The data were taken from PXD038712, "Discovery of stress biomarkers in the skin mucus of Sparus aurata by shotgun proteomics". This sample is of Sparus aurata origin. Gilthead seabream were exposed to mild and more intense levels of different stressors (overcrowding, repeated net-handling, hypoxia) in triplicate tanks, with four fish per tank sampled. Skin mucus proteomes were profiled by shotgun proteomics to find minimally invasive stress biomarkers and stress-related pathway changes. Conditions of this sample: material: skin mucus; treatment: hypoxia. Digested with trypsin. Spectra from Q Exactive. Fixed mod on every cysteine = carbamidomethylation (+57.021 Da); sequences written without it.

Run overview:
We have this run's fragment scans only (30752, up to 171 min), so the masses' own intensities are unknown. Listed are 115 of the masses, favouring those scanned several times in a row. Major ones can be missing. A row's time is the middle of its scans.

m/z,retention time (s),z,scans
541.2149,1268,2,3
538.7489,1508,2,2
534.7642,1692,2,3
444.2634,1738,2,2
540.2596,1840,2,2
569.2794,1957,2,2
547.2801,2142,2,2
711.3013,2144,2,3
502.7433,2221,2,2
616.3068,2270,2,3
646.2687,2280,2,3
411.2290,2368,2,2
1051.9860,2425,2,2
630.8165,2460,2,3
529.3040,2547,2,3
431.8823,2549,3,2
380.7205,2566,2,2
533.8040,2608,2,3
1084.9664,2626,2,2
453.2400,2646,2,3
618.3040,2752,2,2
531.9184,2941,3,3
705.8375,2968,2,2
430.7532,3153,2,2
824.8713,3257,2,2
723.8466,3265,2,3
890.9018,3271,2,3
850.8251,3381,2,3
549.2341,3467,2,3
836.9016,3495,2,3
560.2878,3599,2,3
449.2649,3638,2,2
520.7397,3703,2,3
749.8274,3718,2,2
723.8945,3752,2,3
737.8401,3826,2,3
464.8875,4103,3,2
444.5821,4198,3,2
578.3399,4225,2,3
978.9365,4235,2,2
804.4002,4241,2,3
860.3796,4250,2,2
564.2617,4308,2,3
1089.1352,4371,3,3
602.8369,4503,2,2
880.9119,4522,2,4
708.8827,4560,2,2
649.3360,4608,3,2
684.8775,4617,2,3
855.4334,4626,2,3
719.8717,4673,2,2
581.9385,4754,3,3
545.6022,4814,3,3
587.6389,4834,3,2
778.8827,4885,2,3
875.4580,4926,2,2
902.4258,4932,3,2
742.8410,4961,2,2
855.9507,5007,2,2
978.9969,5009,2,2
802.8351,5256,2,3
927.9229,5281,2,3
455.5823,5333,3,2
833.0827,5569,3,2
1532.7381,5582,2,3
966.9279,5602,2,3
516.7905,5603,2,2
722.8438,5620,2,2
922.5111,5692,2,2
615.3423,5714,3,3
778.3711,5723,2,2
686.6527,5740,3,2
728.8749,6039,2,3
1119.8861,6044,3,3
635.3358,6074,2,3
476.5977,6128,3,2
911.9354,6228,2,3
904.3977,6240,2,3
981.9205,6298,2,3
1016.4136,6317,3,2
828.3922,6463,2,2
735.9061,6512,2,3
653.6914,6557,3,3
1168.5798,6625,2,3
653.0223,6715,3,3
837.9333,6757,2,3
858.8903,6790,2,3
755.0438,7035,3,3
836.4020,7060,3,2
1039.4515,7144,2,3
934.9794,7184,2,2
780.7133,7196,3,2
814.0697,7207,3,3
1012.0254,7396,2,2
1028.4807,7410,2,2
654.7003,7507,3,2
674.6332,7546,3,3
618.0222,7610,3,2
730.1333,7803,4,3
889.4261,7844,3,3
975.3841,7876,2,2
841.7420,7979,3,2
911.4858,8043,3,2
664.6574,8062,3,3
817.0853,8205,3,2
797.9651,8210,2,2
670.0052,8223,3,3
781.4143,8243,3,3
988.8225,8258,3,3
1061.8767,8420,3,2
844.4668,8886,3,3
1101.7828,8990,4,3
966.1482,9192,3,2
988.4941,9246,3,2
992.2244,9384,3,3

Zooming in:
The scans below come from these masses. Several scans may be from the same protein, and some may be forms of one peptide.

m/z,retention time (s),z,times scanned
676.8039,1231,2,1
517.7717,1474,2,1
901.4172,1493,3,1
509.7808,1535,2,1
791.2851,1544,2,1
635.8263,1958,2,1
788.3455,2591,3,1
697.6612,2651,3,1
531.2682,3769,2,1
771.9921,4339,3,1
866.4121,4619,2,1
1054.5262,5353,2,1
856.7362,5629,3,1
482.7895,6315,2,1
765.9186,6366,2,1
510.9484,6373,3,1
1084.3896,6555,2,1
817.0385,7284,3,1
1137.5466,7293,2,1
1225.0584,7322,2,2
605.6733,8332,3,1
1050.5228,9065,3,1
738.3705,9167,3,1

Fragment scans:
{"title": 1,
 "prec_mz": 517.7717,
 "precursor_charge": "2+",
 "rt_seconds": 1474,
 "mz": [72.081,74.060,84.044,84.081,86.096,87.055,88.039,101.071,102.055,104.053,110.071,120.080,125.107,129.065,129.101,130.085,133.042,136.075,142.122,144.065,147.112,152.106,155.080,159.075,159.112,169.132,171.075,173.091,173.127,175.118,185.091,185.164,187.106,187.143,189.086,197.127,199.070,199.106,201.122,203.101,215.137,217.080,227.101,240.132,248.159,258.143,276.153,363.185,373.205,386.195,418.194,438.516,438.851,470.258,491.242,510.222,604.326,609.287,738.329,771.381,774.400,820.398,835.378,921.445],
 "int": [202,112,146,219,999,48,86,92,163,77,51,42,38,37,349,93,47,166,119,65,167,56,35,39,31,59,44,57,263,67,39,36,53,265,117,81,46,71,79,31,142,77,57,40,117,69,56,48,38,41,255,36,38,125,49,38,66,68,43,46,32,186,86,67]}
Rank 1: LTSELQDTK
Confidence: high, 99%
Source protein: Myosin XVIIIA (MYO18A, A0A671WV74)
Matched peaks: {"immonium T": 74.060, "immonium E-H2O": 84.044, "immonium K-NH3": 84.081, "immonium L/I": 86.096, "immonium D": 88.039, "immonium Q": 101.071, "immonium E": 102.055, "y1-H2O+": 129.101, "y1-NH3+": 130.085, "y1+": 147.112, "a2+": 187.143, "b2-H2O+": 197.127, "b2+": 215.137, "y2+": 248.159, "y3+": 363.185, "y4+": 491.242, "y5+": 604.326, "y7+": 820.398, "y8+": 921.445}

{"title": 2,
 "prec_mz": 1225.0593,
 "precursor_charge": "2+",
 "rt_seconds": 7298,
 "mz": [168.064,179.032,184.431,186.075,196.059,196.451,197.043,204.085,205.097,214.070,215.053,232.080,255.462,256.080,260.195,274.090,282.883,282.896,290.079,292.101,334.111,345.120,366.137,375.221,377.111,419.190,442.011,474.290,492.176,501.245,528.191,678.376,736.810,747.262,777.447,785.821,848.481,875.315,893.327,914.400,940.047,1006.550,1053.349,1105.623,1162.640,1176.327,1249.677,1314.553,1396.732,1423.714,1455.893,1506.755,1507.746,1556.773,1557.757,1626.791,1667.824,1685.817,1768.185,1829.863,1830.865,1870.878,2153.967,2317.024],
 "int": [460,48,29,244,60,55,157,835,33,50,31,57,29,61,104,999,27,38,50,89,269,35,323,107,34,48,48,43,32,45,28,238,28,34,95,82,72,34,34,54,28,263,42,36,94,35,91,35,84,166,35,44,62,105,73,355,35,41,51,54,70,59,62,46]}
Rank 1: TTCESGEQCFSGVGTAVGFVDIK
Confidence: high, 99%
Source protein: Lymphocyte antigen-6, epidermis (spaca4l, A0A671X4Y4)
Matched peaks: {"y2+": 260.195, "b3-H2O+": 345.120, "y3+": 375.221, "internal CES": 377.111, "internal GFVD": 419.190, "y4+": 474.290, "b4+": 492.176, "y6+": 678.376, "b7-H2O+": 747.262, "y7+": 777.447, "y8+": 848.481, "b8-H2O+": 875.315, "b8+": 893.327, "y10+": 1006.550, "b9+": 1053.349, "y11+": 1105.623, "y12+": 1162.640, "y13+": 1249.677, "y14+": 1396.732, "y15+": 1556.773, "y16-NH3+": 1667.824, "y18+": 1870.878}

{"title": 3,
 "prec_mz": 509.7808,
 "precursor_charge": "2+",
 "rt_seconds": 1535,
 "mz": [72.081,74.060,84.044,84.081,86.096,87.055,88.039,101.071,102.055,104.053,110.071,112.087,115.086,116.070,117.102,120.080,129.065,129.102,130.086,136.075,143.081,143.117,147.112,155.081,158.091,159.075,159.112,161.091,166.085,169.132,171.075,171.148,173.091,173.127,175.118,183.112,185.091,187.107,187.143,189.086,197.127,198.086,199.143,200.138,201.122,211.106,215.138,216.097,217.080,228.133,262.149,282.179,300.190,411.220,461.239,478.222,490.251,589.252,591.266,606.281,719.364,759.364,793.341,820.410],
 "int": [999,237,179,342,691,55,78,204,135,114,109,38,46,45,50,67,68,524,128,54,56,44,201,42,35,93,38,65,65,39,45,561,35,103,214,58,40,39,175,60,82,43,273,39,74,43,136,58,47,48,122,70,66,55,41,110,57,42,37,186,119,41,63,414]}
Rank 1: VVTLQSESR
Confidence: high, 99%
Source protein: DCC-interacting protein 13-alpha (APPL1, A0A671X9V0)
Matched peaks: {"immonium V": 72.081, "immonium T": 74.060, "immonium E-H2O": 84.044, "immonium L/I": 86.096, "immonium Q": 101.071, "immonium E": 102.055, "immonium R-NH3": 112.087, "y1-NH3+": 158.091, "a2+": 171.148, "internal VT-CO": 173.127, "y1+": 175.118, "internal VT-H2O": 183.112, "internal TL-CO": 187.143, "internal SE-CO": 189.086, "internal TL-H2O": 197.127, "internal QS-H2O": 198.086, "b2+": 199.143, "internal VT": 201.122, "internal TL": 215.138, "internal QS": 216.097, "internal SE": 217.080, "y2+": 262.149, "b3-H2O+": 282.179, "b3+": 300.190, "y4+": 478.222, "y5-NH3+": 589.252, "y5+": 606.281, "y6+": 719.364, "y7+": 820.410}

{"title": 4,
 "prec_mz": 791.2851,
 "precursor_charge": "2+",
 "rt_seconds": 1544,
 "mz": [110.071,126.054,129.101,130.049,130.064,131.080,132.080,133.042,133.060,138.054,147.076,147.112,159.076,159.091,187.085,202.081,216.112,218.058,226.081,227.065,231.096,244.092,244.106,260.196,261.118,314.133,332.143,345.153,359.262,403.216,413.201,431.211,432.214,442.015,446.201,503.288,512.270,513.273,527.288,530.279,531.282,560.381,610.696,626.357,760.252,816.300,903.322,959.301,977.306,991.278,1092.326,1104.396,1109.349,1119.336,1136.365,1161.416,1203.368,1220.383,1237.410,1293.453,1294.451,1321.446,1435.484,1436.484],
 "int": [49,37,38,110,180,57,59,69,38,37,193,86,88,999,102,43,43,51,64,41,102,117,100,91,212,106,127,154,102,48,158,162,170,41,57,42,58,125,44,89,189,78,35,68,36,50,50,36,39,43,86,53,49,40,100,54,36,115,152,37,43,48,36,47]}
Rank 1: TGWTCCHSNGCNQ
Confidence: high, 99%
Source protein: Uncharacterized protein (A0A671WIW3)
Matched peaks: {"immonium H": 110.071, "y1-NH3+": 130.049, "a2+": 131.080, "immonium C(cam)": 133.042, "y1+": 147.076, "b2+": 159.076, "immonium W": 159.091, "internal SN": 202.081, "internal GW-CO": 216.112, "internal GC": 218.058, "y2-NH3+": 244.092, "internal GW": 244.106, "y2+": 261.118, "b3+": 345.153, "b4+": 446.201, "y10-NH3++": 610.696, "y7+": 816.300, "b7+": 903.322, "y8-NH3+": 959.301, "b9+": 1104.396, "y9-NH3+": 1119.336, "y9+": 1136.365, "b10+": 1161.416, "y10-NH3+": 1220.383, "y10+": 1237.410, "a11+": 1293.453, "a11+ 13C": 1294.451, "b11+": 1321.446, "b12+": 1435.484, "b12+ 13C": 1436.484}

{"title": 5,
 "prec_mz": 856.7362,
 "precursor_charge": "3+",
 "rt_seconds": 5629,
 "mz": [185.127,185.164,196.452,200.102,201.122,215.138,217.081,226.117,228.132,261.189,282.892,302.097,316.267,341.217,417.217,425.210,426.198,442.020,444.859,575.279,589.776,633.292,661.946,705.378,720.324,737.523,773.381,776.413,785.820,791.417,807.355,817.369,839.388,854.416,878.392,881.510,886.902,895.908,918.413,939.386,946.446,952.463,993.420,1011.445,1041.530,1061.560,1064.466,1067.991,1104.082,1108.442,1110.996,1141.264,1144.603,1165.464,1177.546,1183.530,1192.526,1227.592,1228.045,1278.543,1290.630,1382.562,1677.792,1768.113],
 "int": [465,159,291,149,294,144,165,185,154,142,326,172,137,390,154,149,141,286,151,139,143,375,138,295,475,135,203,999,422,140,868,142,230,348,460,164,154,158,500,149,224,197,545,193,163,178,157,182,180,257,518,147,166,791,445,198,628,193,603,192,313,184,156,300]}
Rank 1: IAYSDEVRNELLGDDASSSENQR
Confidence: fairly high, 90%
Source protein: Vesicle transport through interaction with t-SNAREs 1A (VTI1A, A0A671YJL9)
Matched peaks: {"b2+": 185.127, "internal SE": 217.081, "internal DDA": 302.097, "y3+": 417.217, "y5+": 633.292, "y6+": 720.324, "y7+": 807.355, "y8+": 878.392, "y16-H2O++": 886.902, "y16++": 895.908, "y9+": 993.420, "y10+": 1108.442, "y20++": 1110.996, "y11+": 1165.464, "b10+": 1177.546, "y21-H2O++": 1183.530, "y21++": 1192.526, "y22++": 1228.045, "y12+": 1278.543, "b11+": 1290.630}

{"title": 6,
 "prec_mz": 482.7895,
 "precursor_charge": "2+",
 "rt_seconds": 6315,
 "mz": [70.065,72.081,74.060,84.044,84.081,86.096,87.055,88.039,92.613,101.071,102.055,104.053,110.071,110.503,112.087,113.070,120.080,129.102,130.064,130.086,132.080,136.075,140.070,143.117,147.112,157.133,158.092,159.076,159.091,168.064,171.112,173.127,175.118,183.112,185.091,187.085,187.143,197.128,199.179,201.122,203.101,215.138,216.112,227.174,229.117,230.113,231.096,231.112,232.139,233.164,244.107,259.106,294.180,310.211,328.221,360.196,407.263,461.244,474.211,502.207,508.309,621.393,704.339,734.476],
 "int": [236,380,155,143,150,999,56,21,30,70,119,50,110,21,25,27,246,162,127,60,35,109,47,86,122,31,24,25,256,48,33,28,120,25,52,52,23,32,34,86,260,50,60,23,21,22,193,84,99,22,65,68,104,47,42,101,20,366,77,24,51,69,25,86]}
Rank 1: TEILTIFK
Confidence: high, 99%
Source protein: ADP-ribosylation factor GTPase-activating protein 2 (ARFGAP2, A0A671XEL3)
Matched peaks: {"a1+": 74.060, "immonium E-H2O": 84.044, "immonium K-NH3": 84.081, "immonium L/I": 86.096, "immonium E": 102.055, "immonium F": 120.080, "y1-H2O+": 129.102, "y1-NH3+": 130.086, "y1+": 147.112, "a2+": 203.101, "b2+": 231.096, "y2+": 294.180, "internal ILT-H2O": 310.211, "internal ILT": 328.221, "y3+": 407.263, "y4+": 508.309, "y5+": 621.393, "y6+": 734.476}

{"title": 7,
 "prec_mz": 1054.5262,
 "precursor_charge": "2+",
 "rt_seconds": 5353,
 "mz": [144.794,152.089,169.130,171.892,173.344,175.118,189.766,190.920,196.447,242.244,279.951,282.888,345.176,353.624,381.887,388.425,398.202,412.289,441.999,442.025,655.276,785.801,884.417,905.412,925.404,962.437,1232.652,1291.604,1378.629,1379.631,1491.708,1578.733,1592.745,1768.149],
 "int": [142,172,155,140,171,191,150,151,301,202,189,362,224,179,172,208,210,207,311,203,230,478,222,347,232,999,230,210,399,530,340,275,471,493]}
Rank 1: GSISAVTLSDTIGPTSESQEK as its M+1 isotope
Confidence: fairly high, 90%
Source protein: Ras-related protein Rab-25 (LOC115579453, A0A671V265)
Matched peaks: {"b4+": 345.176, "b5-H2O+": 398.202, "y8+": 905.412, "y9+": 962.437, "y12+": 1291.604, "y13+": 1378.629, "y13+ 13C": 1379.631, "y14+": 1491.708, "y15+": 1592.745}

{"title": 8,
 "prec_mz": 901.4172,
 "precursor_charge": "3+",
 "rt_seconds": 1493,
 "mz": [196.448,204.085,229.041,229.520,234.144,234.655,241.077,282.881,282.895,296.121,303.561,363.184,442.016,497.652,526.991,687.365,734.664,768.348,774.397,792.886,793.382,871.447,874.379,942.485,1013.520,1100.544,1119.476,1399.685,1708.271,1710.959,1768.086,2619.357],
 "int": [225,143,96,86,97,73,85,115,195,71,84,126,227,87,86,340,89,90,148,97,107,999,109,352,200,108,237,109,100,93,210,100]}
Rank 1: SKEESPSEGSTPSGQNSAAPSPQVESK
Confidence: fairly high, 90%
Source protein: Myosin XVIIIA (MYO18A, A0A671WV74)
Matched peaks: {"y2+": 234.144, "y3+": 363.184, "y6+": 687.365, "y7+": 774.397, "y8+": 871.447, "b8+": 874.379, "y9+": 942.485, "y10+": 1013.520, "y11+": 1100.544, "b11+": 1119.476, "y14+": 1399.685}

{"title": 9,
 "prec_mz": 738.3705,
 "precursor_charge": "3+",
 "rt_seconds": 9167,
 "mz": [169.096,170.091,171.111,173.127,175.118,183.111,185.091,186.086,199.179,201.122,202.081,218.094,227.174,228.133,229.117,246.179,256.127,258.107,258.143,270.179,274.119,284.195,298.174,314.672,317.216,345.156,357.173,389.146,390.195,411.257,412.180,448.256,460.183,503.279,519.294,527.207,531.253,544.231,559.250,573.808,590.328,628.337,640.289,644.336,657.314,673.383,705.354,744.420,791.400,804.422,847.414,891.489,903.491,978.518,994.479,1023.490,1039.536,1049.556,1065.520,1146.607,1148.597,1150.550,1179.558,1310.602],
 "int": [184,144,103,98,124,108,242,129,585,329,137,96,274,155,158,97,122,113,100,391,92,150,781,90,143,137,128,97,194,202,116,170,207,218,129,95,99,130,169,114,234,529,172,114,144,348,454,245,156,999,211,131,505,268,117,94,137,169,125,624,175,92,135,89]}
Rank 1: IIGVDSDFFANMVVDAAMAVK
Confidence: high, 99%
Source protein: T-complex protein 1 subunit alpha (TCP1, A0A671UZ95)
Matched peaks: {"a2+": 199.179, "b2+": 227.174, "y2+": 246.179, "internal DAA": 258.107, "internal IGV": 270.179, "internal AAM": 274.119, "b3+": 284.195, "y3+": 317.216, "internal NMV": 345.156, "internal VDAA": 357.173, "internal DAAM": 389.146, "y4+": 448.256, "y5+": 519.294, "y6+": 590.328, "y7+": 705.354, "y8+": 804.422, "b8+": 847.414, "y9+": 903.491, "b9+": 994.479, "b10+": 1065.520, "b11+": 1179.558, "b12+": 1310.602}

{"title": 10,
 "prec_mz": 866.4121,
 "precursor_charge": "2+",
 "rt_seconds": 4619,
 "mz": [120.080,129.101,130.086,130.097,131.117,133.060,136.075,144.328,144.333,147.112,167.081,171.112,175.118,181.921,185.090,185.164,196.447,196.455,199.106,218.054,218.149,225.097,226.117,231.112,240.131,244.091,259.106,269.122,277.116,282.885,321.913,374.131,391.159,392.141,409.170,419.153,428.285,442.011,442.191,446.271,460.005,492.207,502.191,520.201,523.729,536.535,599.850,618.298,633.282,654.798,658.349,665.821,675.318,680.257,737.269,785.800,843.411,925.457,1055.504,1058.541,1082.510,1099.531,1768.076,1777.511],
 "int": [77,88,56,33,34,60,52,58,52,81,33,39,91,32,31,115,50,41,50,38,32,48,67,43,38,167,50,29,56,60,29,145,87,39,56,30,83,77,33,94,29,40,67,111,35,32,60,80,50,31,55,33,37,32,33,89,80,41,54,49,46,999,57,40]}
Rank 1: EFDQIPENTPDVATR
Confidence: high, 99%
Source protein: Apoptosis facilitator Bcl-2-like protein 14 (bcl2l14, A0A671X9T3)
Matched peaks: {"immonium F": 120.080, "internal VA": 171.112, "y1+": 175.118, "internal TP": 199.106, "internal DQ": 244.091, "b2-H2O+": 259.106, "b2+": 277.116, "b3-H2O+": 374.131, "internal FDQ": 391.159, "b3+": 392.141, "internal PENT": 442.191, "y4+": 446.271, "a4+": 492.207, "b4-H2O+": 502.191, "b4+": 520.201, "b5+": 633.282, "y6+": 658.349, "y10-NH3+": 1082.510, "y10+": 1099.531}

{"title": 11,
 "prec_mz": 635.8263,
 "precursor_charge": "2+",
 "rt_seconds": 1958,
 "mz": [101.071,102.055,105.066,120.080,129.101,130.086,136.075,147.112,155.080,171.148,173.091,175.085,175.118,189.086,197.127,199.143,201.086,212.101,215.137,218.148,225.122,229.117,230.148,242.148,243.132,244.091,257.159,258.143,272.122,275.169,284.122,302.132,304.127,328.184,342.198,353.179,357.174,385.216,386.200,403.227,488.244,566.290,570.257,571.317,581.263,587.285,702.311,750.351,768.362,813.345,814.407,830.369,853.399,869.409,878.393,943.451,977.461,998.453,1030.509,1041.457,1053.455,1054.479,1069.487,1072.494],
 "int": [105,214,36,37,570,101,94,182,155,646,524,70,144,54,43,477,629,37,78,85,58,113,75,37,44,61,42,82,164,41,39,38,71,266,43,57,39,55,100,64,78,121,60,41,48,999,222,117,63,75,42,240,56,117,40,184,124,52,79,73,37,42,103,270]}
Rank 1: VVELQDPNSNR
Confidence: fairly high, 90%
Source protein: Alpha-2-macroglobulin-like (LOC115569121, A0A671ULM8)
Matched peaks: {"immonium Q": 101.071, "immonium E": 102.055, "a2+": 171.148, "y1+": 175.118, "b2+": 199.143, "internal PN": 212.101, "internal EL-CO": 215.137, "internal EL-H2O": 225.122, "internal VE": 229.117, "internal LQ": 242.148, "internal EL": 243.132, "internal QD": 244.091, "b3+": 328.184, "internal VEL": 342.198, "internal LQD": 357.174, "y5-NH3+": 570.257, "y5+": 587.285, "y6+": 702.311, "y7-NH3+": 813.345, "y7+": 830.369, "y8+": 943.451, "y9-H2O+": 1054.479, "y9+": 1072.494}

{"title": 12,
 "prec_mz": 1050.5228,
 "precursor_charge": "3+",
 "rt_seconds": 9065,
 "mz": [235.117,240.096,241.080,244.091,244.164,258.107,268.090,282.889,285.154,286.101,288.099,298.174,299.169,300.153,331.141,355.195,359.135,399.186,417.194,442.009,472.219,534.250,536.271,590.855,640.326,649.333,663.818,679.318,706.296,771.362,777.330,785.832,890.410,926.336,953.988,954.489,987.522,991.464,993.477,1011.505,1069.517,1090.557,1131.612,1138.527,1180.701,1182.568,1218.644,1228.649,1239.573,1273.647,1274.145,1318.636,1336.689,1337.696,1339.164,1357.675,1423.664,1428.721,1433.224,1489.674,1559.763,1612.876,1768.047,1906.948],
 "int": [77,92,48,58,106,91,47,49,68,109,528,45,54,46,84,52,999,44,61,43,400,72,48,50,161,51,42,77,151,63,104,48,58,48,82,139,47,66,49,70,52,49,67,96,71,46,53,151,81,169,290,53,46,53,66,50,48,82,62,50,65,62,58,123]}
Rank 1: EAVAGQLDNLYTSALLSYTFTLAGDEETR as its M+1 isotope
Confidence: fairly high, 90%
Source protein: Alpha-2-macroglobulin-like (LOC115569121, A0A671ULM8)
Matched peaks: {"b3+": 300.153, "y4+": 534.250, "y6+": 706.296, "y7+": 777.330, "y8+": 890.410, "y9+": 991.464, "b10+": 1011.505, "y19++": 1069.517, "y10+": 1138.527, "y11+": 1239.573, "y13+": 1489.674}

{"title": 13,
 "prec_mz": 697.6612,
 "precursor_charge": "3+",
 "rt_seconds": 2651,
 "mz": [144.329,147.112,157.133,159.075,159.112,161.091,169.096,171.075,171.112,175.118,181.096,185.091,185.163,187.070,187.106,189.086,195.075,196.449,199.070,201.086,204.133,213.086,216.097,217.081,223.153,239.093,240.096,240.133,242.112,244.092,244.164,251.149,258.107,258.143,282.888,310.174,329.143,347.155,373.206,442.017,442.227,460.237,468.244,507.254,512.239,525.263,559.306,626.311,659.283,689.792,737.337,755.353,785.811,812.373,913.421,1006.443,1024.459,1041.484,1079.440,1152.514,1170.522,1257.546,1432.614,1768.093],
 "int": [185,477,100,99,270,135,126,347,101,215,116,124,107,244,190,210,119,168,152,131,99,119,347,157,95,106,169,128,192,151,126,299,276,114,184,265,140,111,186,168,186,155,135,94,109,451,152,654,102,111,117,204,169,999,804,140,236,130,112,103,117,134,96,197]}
Rank 1: VSTSALTSSSEQTGETGGTYK
Confidence: high, 99%
Source protein: Receptor-interacting serine/threonine-protein kinase 3-like (LOC115586810, A0A671YB67)
Matched peaks: {"y1+": 147.112, "internal SA": 159.075, "a2+": 159.112, "internal ST-CO": 161.091, "b2-H2O+": 169.096, "internal ST-H2O": 171.075, "internal GE": 187.070, "b2+": 187.106, "internal ST": 189.086, "internal SE-H2O": 199.070, "internal TGG": 216.097, "internal SE": 217.081, "internal EQ-H2O": 240.096, "internal EQ": 258.107, "y2+": 310.174, "internal STSA": 347.155, "internal TSAL": 373.206, "y4+": 468.244, "y5-H2O+": 507.254, "y10-H2O++": 512.239, "y5+": 525.263, "b6+": 559.306, "y6+": 626.311, "y7-H2O+": 737.337, "y7+": 755.353, "y8+": 812.373, "y9+": 913.421, "y10-NH3+": 1024.459, "y10+": 1041.484, "y11-H2O+": 1152.514, "y11+": 1170.522, "y12+": 1257.546}

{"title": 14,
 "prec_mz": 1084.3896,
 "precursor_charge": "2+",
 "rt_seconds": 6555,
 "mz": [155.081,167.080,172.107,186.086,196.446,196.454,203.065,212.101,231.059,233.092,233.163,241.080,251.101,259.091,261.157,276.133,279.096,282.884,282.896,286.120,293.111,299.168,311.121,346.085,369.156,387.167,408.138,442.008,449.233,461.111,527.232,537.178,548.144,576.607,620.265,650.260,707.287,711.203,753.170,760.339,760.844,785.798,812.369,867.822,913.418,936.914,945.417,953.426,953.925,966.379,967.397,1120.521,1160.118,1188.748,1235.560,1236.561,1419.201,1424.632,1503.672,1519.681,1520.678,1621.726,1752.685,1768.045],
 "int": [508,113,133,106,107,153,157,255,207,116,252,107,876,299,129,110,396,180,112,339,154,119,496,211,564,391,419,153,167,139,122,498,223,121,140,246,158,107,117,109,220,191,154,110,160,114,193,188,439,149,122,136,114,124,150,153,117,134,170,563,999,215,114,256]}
Rank 1: DYEELGQMNTESDDDDYE
Confidence: fairly high, 90%
Source protein: Tubulin alpha chain (tuba5, A0A671U7Z7)
Matched peaks: {"a2+": 251.101, "b2+": 279.096, "y2-H2O+": 293.111, "internal LGQ": 299.168, "y2+": 311.121, "internal DDD": 346.085, "b3+": 408.138, "internal DDDD": 461.111, "b4+": 537.178, "b5+": 650.260, "b6+": 707.287, "b8+": 966.379}

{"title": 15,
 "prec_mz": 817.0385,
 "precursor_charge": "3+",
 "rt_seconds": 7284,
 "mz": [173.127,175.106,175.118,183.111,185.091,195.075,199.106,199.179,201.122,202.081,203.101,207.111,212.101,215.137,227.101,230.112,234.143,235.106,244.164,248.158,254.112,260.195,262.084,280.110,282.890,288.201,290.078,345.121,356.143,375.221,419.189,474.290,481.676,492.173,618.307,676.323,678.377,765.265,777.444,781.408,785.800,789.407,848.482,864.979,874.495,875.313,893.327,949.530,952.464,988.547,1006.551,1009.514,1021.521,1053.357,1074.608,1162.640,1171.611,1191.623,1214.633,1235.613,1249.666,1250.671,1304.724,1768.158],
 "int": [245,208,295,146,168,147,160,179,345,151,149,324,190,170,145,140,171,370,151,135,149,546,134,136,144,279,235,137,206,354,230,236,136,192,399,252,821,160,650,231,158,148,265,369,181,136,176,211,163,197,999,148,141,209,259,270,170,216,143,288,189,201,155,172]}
Same neutral mass as scan 2, in a different charge state and at about the same time. Shared peaks include that scan's y3+, y4+, y6+, y7+, y8+, y10+, y12+ and y13+.
Rank 1: TTCESGEQCFSGVGTAVGFVDIK
Confidence: high, 99%
Source protein: Lymphocyte antigen-6, epidermis (spaca4l, A0A671X4Y4)
Matched peaks: {"a2+": 175.106, "b2-H2O+": 185.091, "b2+": 203.101, "internal FS-CO": 207.111, "internal GTA-H2O": 212.101, "internal GTA": 230.112, "internal FS": 235.106, "y2+": 260.195, "internal TC": 262.084, "internal CE": 290.078, "b3-H2O+": 345.121, "y3+": 375.221, "internal GFVD": 419.189, "y4+": 474.290, "b4+": 492.173, "y6+": 678.377, "b7+": 765.265, "y7+": 777.444, "y8+": 848.482, "b8-H2O+": 875.313, "b8+": 893.327, "y9+": 949.530, "y10-H2O+": 988.547, "y10+": 1006.551, "b9+": 1053.357, "y12+": 1162.640, "y13+": 1249.666, "y13+ 13C": 1250.671}

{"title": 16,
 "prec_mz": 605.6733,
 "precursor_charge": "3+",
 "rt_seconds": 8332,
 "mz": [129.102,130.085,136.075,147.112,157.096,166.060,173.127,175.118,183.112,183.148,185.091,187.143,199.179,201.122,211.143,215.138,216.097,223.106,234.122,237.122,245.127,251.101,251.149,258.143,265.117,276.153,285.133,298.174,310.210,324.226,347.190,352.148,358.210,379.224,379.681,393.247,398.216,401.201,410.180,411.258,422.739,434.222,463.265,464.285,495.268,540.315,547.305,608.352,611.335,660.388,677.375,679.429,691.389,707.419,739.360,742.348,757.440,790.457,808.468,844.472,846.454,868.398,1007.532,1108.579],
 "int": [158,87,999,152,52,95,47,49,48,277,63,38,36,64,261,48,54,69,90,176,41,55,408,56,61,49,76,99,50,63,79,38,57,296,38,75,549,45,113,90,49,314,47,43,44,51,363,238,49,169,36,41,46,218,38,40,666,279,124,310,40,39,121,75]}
Rank 1: IHFPLVTYSPIISAEK
Confidence: high, 99%
Source protein: Tubulin alpha chain (tuba5, A0A671U7Z7)
Matched peaks: {"y1-H2O+": 129.102, "y1-NH3+": 130.085, "immonium Y": 136.075, "y1+": 147.112, "internal SP-CO": 157.096, "internal VT-CO": 173.127, "internal VT-H2O": 183.112, "internal PL-CO": 183.148, "internal SP": 185.091, "internal VT": 201.122, "internal PL": 211.143, "internal YS-CO": 223.106, "internal TY-CO": 237.122, "internal FP": 245.127, "internal YS": 251.101, "b2+": 251.149, "y2-H2O+": 258.143, "internal TY": 265.117, "y2+": 276.153, "internal HF": 285.133, "internal SPI": 298.174, "internal PLV": 310.210, "internal PII": 324.226, "y3+": 347.190, "internal TYS": 352.148, "internal FPL": 358.210, "y7++": 379.224, "b3+": 398.216, "internal ISAE": 401.201, "internal PLVT": 411.258, "y8++": 422.739, "y4+": 434.222, "b4+": 495.268, "y5+": 547.305, "b5+": 608.352, "internal PIISAE": 611.335, "y6+": 660.388, "a6+": 679.429, "b12++": 691.389, "b6+": 707.419, "y7+": 757.440, "b7-H2O+": 790.457, "b7+": 808.468, "y8+": 844.472, "y9+": 1007.532, "y10+": 1108.579}

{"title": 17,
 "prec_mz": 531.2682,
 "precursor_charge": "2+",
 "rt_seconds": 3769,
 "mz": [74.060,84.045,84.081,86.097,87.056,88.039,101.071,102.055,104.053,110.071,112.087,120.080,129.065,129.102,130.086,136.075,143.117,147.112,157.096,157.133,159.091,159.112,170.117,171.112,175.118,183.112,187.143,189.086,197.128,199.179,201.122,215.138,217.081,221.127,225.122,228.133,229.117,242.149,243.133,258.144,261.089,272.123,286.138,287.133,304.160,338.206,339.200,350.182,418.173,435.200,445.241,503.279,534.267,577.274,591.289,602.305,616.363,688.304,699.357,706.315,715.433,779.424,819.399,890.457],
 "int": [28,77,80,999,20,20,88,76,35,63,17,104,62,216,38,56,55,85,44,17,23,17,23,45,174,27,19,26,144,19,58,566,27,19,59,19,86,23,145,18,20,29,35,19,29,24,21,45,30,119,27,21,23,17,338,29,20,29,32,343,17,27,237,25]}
Rank 1: EIIDGVMER
Confidence: high, 99%
Source protein: Tubulin alpha chain (tuba5, A0A671U7Z7)
Matched peaks: {"immonium E-H2O": 84.045, "immonium L/I": 86.097, "immonium D": 88.039, "a1+": 102.055, "immonium M": 104.053, "immonium R-NH3": 112.087, "internal GV-CO": 129.102, "internal GV": 157.096, "y1+": 175.118, "internal ID-CO": 201.122, "a2+": 215.138, "b2-H2O+": 225.122, "internal ID": 229.117, "b2+": 243.133, "internal ME": 261.089, "internal DGV": 272.123, "internal IDG": 286.138, "y2-NH3+": 287.133, "y2+": 304.160, "b3-H2O+": 338.206, "y3-NH3+": 418.173, "y3+": 435.200, "y4+": 534.267, "y5+": 591.289, "y6-H2O+": 688.304, "y6+": 706.315, "y7+": 819.399}

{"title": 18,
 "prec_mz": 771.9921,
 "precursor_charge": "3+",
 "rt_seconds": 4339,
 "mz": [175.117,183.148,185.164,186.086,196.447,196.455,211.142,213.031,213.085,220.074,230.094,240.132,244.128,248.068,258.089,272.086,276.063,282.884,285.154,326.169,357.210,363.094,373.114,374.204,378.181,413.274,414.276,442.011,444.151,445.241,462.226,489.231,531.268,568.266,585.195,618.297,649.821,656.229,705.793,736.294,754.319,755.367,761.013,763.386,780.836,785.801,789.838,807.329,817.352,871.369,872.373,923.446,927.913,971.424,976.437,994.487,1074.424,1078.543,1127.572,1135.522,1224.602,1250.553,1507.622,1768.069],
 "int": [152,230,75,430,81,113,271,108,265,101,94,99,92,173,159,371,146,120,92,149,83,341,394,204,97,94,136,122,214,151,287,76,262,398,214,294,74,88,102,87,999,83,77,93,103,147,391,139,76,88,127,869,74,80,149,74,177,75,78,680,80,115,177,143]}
Rank 1: SCDPLYAPCDPDPAHSPVCR
Confidence: high, 99%
Source protein: DCC-interacting protein 13-alpha (APPL1, A0A671X9V0)
Matched peaks: {"y1+": 175.117, "internal PL-CO": 183.148, "internal PL": 211.142, "internal DP": 213.085, "a2+": 220.074, "internal PC-CO": 230.094, "b2+": 248.068, "internal PC": 258.089, "internal CD": 276.063, "internal DPL": 326.169, "b3+": 363.094, "internal CDP": 373.114, "internal PLY": 374.204, "y6++": 378.181, "internal APCD": 444.151, "internal PLYA": 445.241, "y8++": 462.226, "internal DPLY": 489.231, "y4+": 531.268, "y10++": 568.266, "internal PCDPD": 585.195, "y5+": 618.297, "y12++": 705.793, "b6+": 736.294, "y13++": 754.319, "y14-H2O++": 780.836, "y14++": 789.838, "b7+": 807.329, "y15++": 871.369, "y8+": 923.446, "y16++": 927.913, "y17++": 976.437, "y10+": 1135.522, "y11+": 1250.553, "y13+": 1507.622}

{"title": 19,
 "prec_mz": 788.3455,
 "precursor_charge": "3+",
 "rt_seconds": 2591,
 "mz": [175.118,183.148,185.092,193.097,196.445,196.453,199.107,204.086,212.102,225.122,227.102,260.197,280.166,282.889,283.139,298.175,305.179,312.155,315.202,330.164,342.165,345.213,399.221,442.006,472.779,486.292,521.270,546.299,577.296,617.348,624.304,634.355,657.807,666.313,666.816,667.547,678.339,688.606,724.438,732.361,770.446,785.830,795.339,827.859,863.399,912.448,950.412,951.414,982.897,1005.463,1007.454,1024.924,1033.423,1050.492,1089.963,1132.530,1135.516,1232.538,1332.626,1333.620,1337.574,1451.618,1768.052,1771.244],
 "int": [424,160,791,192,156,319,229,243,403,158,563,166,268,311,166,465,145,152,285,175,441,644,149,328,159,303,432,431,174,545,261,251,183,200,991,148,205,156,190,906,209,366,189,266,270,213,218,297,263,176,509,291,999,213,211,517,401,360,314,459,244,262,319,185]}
Rank 1: SPLTSSSDHNSDQGSMGEGNLSR
Confidence: high, 99%
Source protein: BAR/IMD domain-containing adapter protein 2-like 1 (BAIAP2L1, A0A671W163)
Matched peaks: {"y1+": 175.118, "b2+": 185.092, "b3-H2O+": 280.166, "b3+": 298.175, "b4+": 399.221, "y5+": 546.299, "y7+": 732.361, "y15-H2O++": 785.830, "y8+": 863.399, "y19++": 982.897, "y10+": 1007.454, "y20-NH3++": 1024.924, "y20++": 1033.423, "y21++": 1089.963, "y11+": 1135.516, "y12-H2O+": 1232.538, "y13+": 1337.574, "y14+": 1451.618}

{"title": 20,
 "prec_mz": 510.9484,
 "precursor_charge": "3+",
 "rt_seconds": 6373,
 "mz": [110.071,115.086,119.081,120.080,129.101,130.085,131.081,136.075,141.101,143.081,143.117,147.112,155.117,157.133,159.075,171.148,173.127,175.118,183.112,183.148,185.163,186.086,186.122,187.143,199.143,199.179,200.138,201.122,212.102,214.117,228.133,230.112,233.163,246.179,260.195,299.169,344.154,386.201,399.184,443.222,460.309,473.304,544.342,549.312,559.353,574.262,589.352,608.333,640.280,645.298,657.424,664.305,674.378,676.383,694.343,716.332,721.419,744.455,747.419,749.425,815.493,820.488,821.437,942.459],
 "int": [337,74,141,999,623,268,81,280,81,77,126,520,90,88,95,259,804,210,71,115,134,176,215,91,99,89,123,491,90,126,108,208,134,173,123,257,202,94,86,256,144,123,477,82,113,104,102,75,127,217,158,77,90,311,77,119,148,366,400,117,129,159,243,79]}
Rank 1: TQNVMAAASIANIVK
Confidence: high, 99%
Source protein: T-complex protein 1 subunit alpha (TCP1, A0A671UZ95)
Matched peaks: {"y1-H2O+": 129.101, "y1-NH3+": 130.085, "y1+": 147.112, "b2-H2O+": 212.102, "internal AAA": 214.117, "b2+": 230.112, "y2+": 246.179, "internal IAN": 299.169, "b3+": 344.154, "internal SIAN": 386.201, "b4+": 443.222, "y4+": 473.304, "y5+": 544.342, "b5+": 574.262, "b6+": 645.298, "y6+": 657.424, "b7+": 716.332, "y7+": 744.455, "y8+": 815.493}

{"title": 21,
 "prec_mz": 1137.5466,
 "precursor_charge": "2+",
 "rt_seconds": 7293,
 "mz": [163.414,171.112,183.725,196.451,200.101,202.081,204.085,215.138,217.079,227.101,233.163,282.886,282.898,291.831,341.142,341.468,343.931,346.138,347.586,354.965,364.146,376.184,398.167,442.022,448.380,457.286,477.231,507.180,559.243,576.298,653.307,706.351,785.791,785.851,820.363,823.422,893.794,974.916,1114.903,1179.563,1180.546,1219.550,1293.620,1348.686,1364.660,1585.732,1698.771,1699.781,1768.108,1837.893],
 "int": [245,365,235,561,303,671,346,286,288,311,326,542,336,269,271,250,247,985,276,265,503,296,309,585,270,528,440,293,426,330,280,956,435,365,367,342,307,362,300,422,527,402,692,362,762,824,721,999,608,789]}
Rank 1: ESFLVNGYALNCTVGSQGMVK
Confidence: fairly high, 90%
Source protein: T-complex protein 1 subunit alpha (TCP1, A0A671UZ95)
Matched peaks: {"b2+": 217.079, "b3-H2O+": 346.138, "b3+": 364.146, "b4+": 477.231, "b5+": 576.298, "y7+": 706.351, "y11+": 1180.546, "y12+": 1293.620, "y13+": 1364.660, "y16+": 1698.771, "y16+ 13C": 1699.781}

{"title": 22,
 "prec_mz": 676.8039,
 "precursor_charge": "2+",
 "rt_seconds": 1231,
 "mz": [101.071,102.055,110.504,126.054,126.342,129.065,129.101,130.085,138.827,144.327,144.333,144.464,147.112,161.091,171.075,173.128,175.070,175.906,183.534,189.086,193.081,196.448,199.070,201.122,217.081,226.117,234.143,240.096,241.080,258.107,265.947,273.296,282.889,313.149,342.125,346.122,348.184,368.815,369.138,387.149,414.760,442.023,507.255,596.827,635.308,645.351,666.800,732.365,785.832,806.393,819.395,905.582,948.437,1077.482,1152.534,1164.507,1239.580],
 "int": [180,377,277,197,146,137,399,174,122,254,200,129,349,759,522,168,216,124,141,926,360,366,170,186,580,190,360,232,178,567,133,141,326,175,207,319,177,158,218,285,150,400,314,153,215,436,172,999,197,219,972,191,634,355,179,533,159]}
Rank 1: TSSEESPQCISK
Confidence: high, 99%
Source protein: Extracellular matrix protein 1b (LOC115567919, A0A671X3S3)
Matched peaks: {"immonium Q": 101.071, "immonium E": 102.055, "y1-H2O+": 129.101, "y1-NH3+": 130.085, "y1+": 147.112, "a2+": 161.091, "b2-H2O+": 171.075, "internal IS-CO": 173.128, "internal SS": 175.070, "b2+": 189.086, "internal SE-H2O": 199.070, "internal IS": 201.122, "internal SE": 217.081, "internal PQ": 226.117, "y2+": 234.143, "b3-H2O+": 258.107, "internal SPQ": 313.149, "internal SEE": 346.122, "b4-H2O+": 387.149, "y4+": 507.255, "y5+": 635.308, "y6+": 732.365, "y7+": 819.395, "y8+": 948.437, "y9+": 1077.482, "y10+": 1164.507}

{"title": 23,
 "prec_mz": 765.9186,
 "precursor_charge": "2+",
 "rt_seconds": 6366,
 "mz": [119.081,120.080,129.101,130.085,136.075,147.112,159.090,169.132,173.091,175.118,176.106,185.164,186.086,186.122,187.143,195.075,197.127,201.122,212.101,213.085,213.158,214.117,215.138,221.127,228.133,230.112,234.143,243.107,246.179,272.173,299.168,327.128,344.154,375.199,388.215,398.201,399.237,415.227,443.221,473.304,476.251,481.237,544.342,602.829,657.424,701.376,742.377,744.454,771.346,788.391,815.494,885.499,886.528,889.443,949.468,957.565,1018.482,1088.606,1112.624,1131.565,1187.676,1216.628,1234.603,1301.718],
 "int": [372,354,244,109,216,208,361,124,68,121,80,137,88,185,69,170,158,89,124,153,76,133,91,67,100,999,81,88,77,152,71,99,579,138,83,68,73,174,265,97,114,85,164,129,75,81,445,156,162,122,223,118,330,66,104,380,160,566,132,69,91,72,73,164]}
The same neutral mass as scan 20, in a different charge state and at about the same time. Recurring here: scan 20's b4+, y1+, y2+, y4+, y5+, y6+, y7+ and y8+.
Rank 1: TQNVMAAASIANIVK
Confidence: high, 99%
Source protein: T-complex protein 1 subunit alpha (TCP1, A0A671UZ95)
Matched peaks: {"y1-H2O+": 129.101, "y1-NH3+": 130.085, "y1+": 147.112, "internal IV-CO": 185.164, "internal AN": 186.086, "internal NV-CO": 186.122, "internal SI": 201.122, "b2-H2O+": 212.101, "b2-NH3+": 213.085, "internal IV": 213.158, "internal NV": 214.117, "internal NI": 228.133, "b2+": 230.112, "internal QN": 243.107, "y2+": 246.179, "internal IAN": 299.168, "b3-NH3+": 327.128, "b3+": 344.154, "a4+": 415.227, "b4+": 443.221, "y4+": 473.304, "y5+": 544.342, "y6+": 657.424, "y7+": 744.454, "y8+": 815.494, "y9+": 886.528, "y10+": 957.565, "y11+": 1088.606, "y12+": 1187.676, "y13+": 1301.718}

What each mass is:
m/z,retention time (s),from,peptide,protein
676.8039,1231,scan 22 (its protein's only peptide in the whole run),TSSEESPQCISK,Extracellular matrix protein 1b (A0A671X3S3) (rests on one peptide)
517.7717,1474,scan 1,LTSELQDTK,MYO18A
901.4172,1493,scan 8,SKEESPSEGSTPSGQNSAAPSPQVESK,MYO18A
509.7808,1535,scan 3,VVTLQSESR,APPL1
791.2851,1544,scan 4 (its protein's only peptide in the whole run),TGWTCCHSNGCNQ,Uncharacterized protein (A0A671WIW3) (rests on one peptide)
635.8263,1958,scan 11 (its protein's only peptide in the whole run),VVELQDPNSNR,Alpha-2-macroglobulin-like (A0A671ULM8) (rests on one peptide)
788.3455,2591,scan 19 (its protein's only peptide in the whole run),SPLTSSSDHNSDQGSMGEGNLSR,BAIAP2L1 (rests on one peptide)
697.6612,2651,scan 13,VSTSALTSSSEQTGETGGTYK,Receptor-interacting serine/threonine-protein kinase 3-like (A0A671YB67)
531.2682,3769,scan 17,EIIDGVMER,tuba5
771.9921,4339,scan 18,SCDPLYAPCDPDPAHSPVCR,APPL1
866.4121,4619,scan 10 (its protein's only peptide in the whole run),EFDQIPENTPDVATR,bcl2l14 (rests on one peptide)
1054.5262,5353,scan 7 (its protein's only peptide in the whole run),GSISAVTLSDTIGPTSESQEK as its M+1 isotope,Ras-related protein Rab-25 (A0A671V265) (rests on one peptide)
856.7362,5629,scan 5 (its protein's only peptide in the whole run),IAYSDEVRNELLGDDASSSENQR,VTI1A (rests on one peptide)
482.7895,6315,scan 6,TEILTIFK,ARFGAP2
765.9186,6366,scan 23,TQNVMAAASIANIVK,TCP1
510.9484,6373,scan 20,TQNVMAAASIANIVK,TCP1
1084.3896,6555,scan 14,DYEELGQMNTESDDDDYE,tuba5
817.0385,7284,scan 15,TTCESGEQCFSGVGTAVGFVDIK,spaca4l
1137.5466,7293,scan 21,ESFLVNGYALNCTVGSQGMVK,TCP1
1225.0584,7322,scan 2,TTCESGEQCFSGVGTAVGFVDIK,spaca4l
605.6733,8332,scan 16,IHFPLVTYSPIISAEK,tuba5
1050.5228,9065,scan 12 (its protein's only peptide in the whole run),EAVAGQLDNLYTSALLSYTFTLAGDEETR as its M+1 isotope,Alpha-2-macroglobulin-like (A0A671ULM8) (rests on one peptide)
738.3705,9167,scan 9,IIGVDSDFFANMVVDAAMAVK,TCP1

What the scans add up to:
- Scans 1 and 8: 2 peptides of Myosin XVIIIA (MYO18A, A0A671WV74). These scans cover residues 150-176 and 1386-1394 of its 2446 residues.
- Scans 3 and 18: 2 peptides of DCC-interacting protein 13-alpha (APPL1, A0A671X9V0). These scans cover residues 257-276 and 353-361 of its 708 residues.
- Scans 9, 20, 21 and 23: 3 peptides of T-complex protein 1 subunit alpha (TCP1, A0A671UZ95). These scans cover residues 22-36, 163-183 and 210-230 of its 558 residues.
- Scans 11 and 12: 2 peptides of Alpha-2-macroglobulin-like (LOC115569121, A0A671ULM8). These scans cover residues 161-171 and 1152-1180 of its 1481 residues.
- Scans 14, 16 and 17: 3 peptides of Tubulin alpha chain (tuba5, A0A671U7Z7). These scans cover residues 114-122, 266-281 and 432-449 of its 450 residues.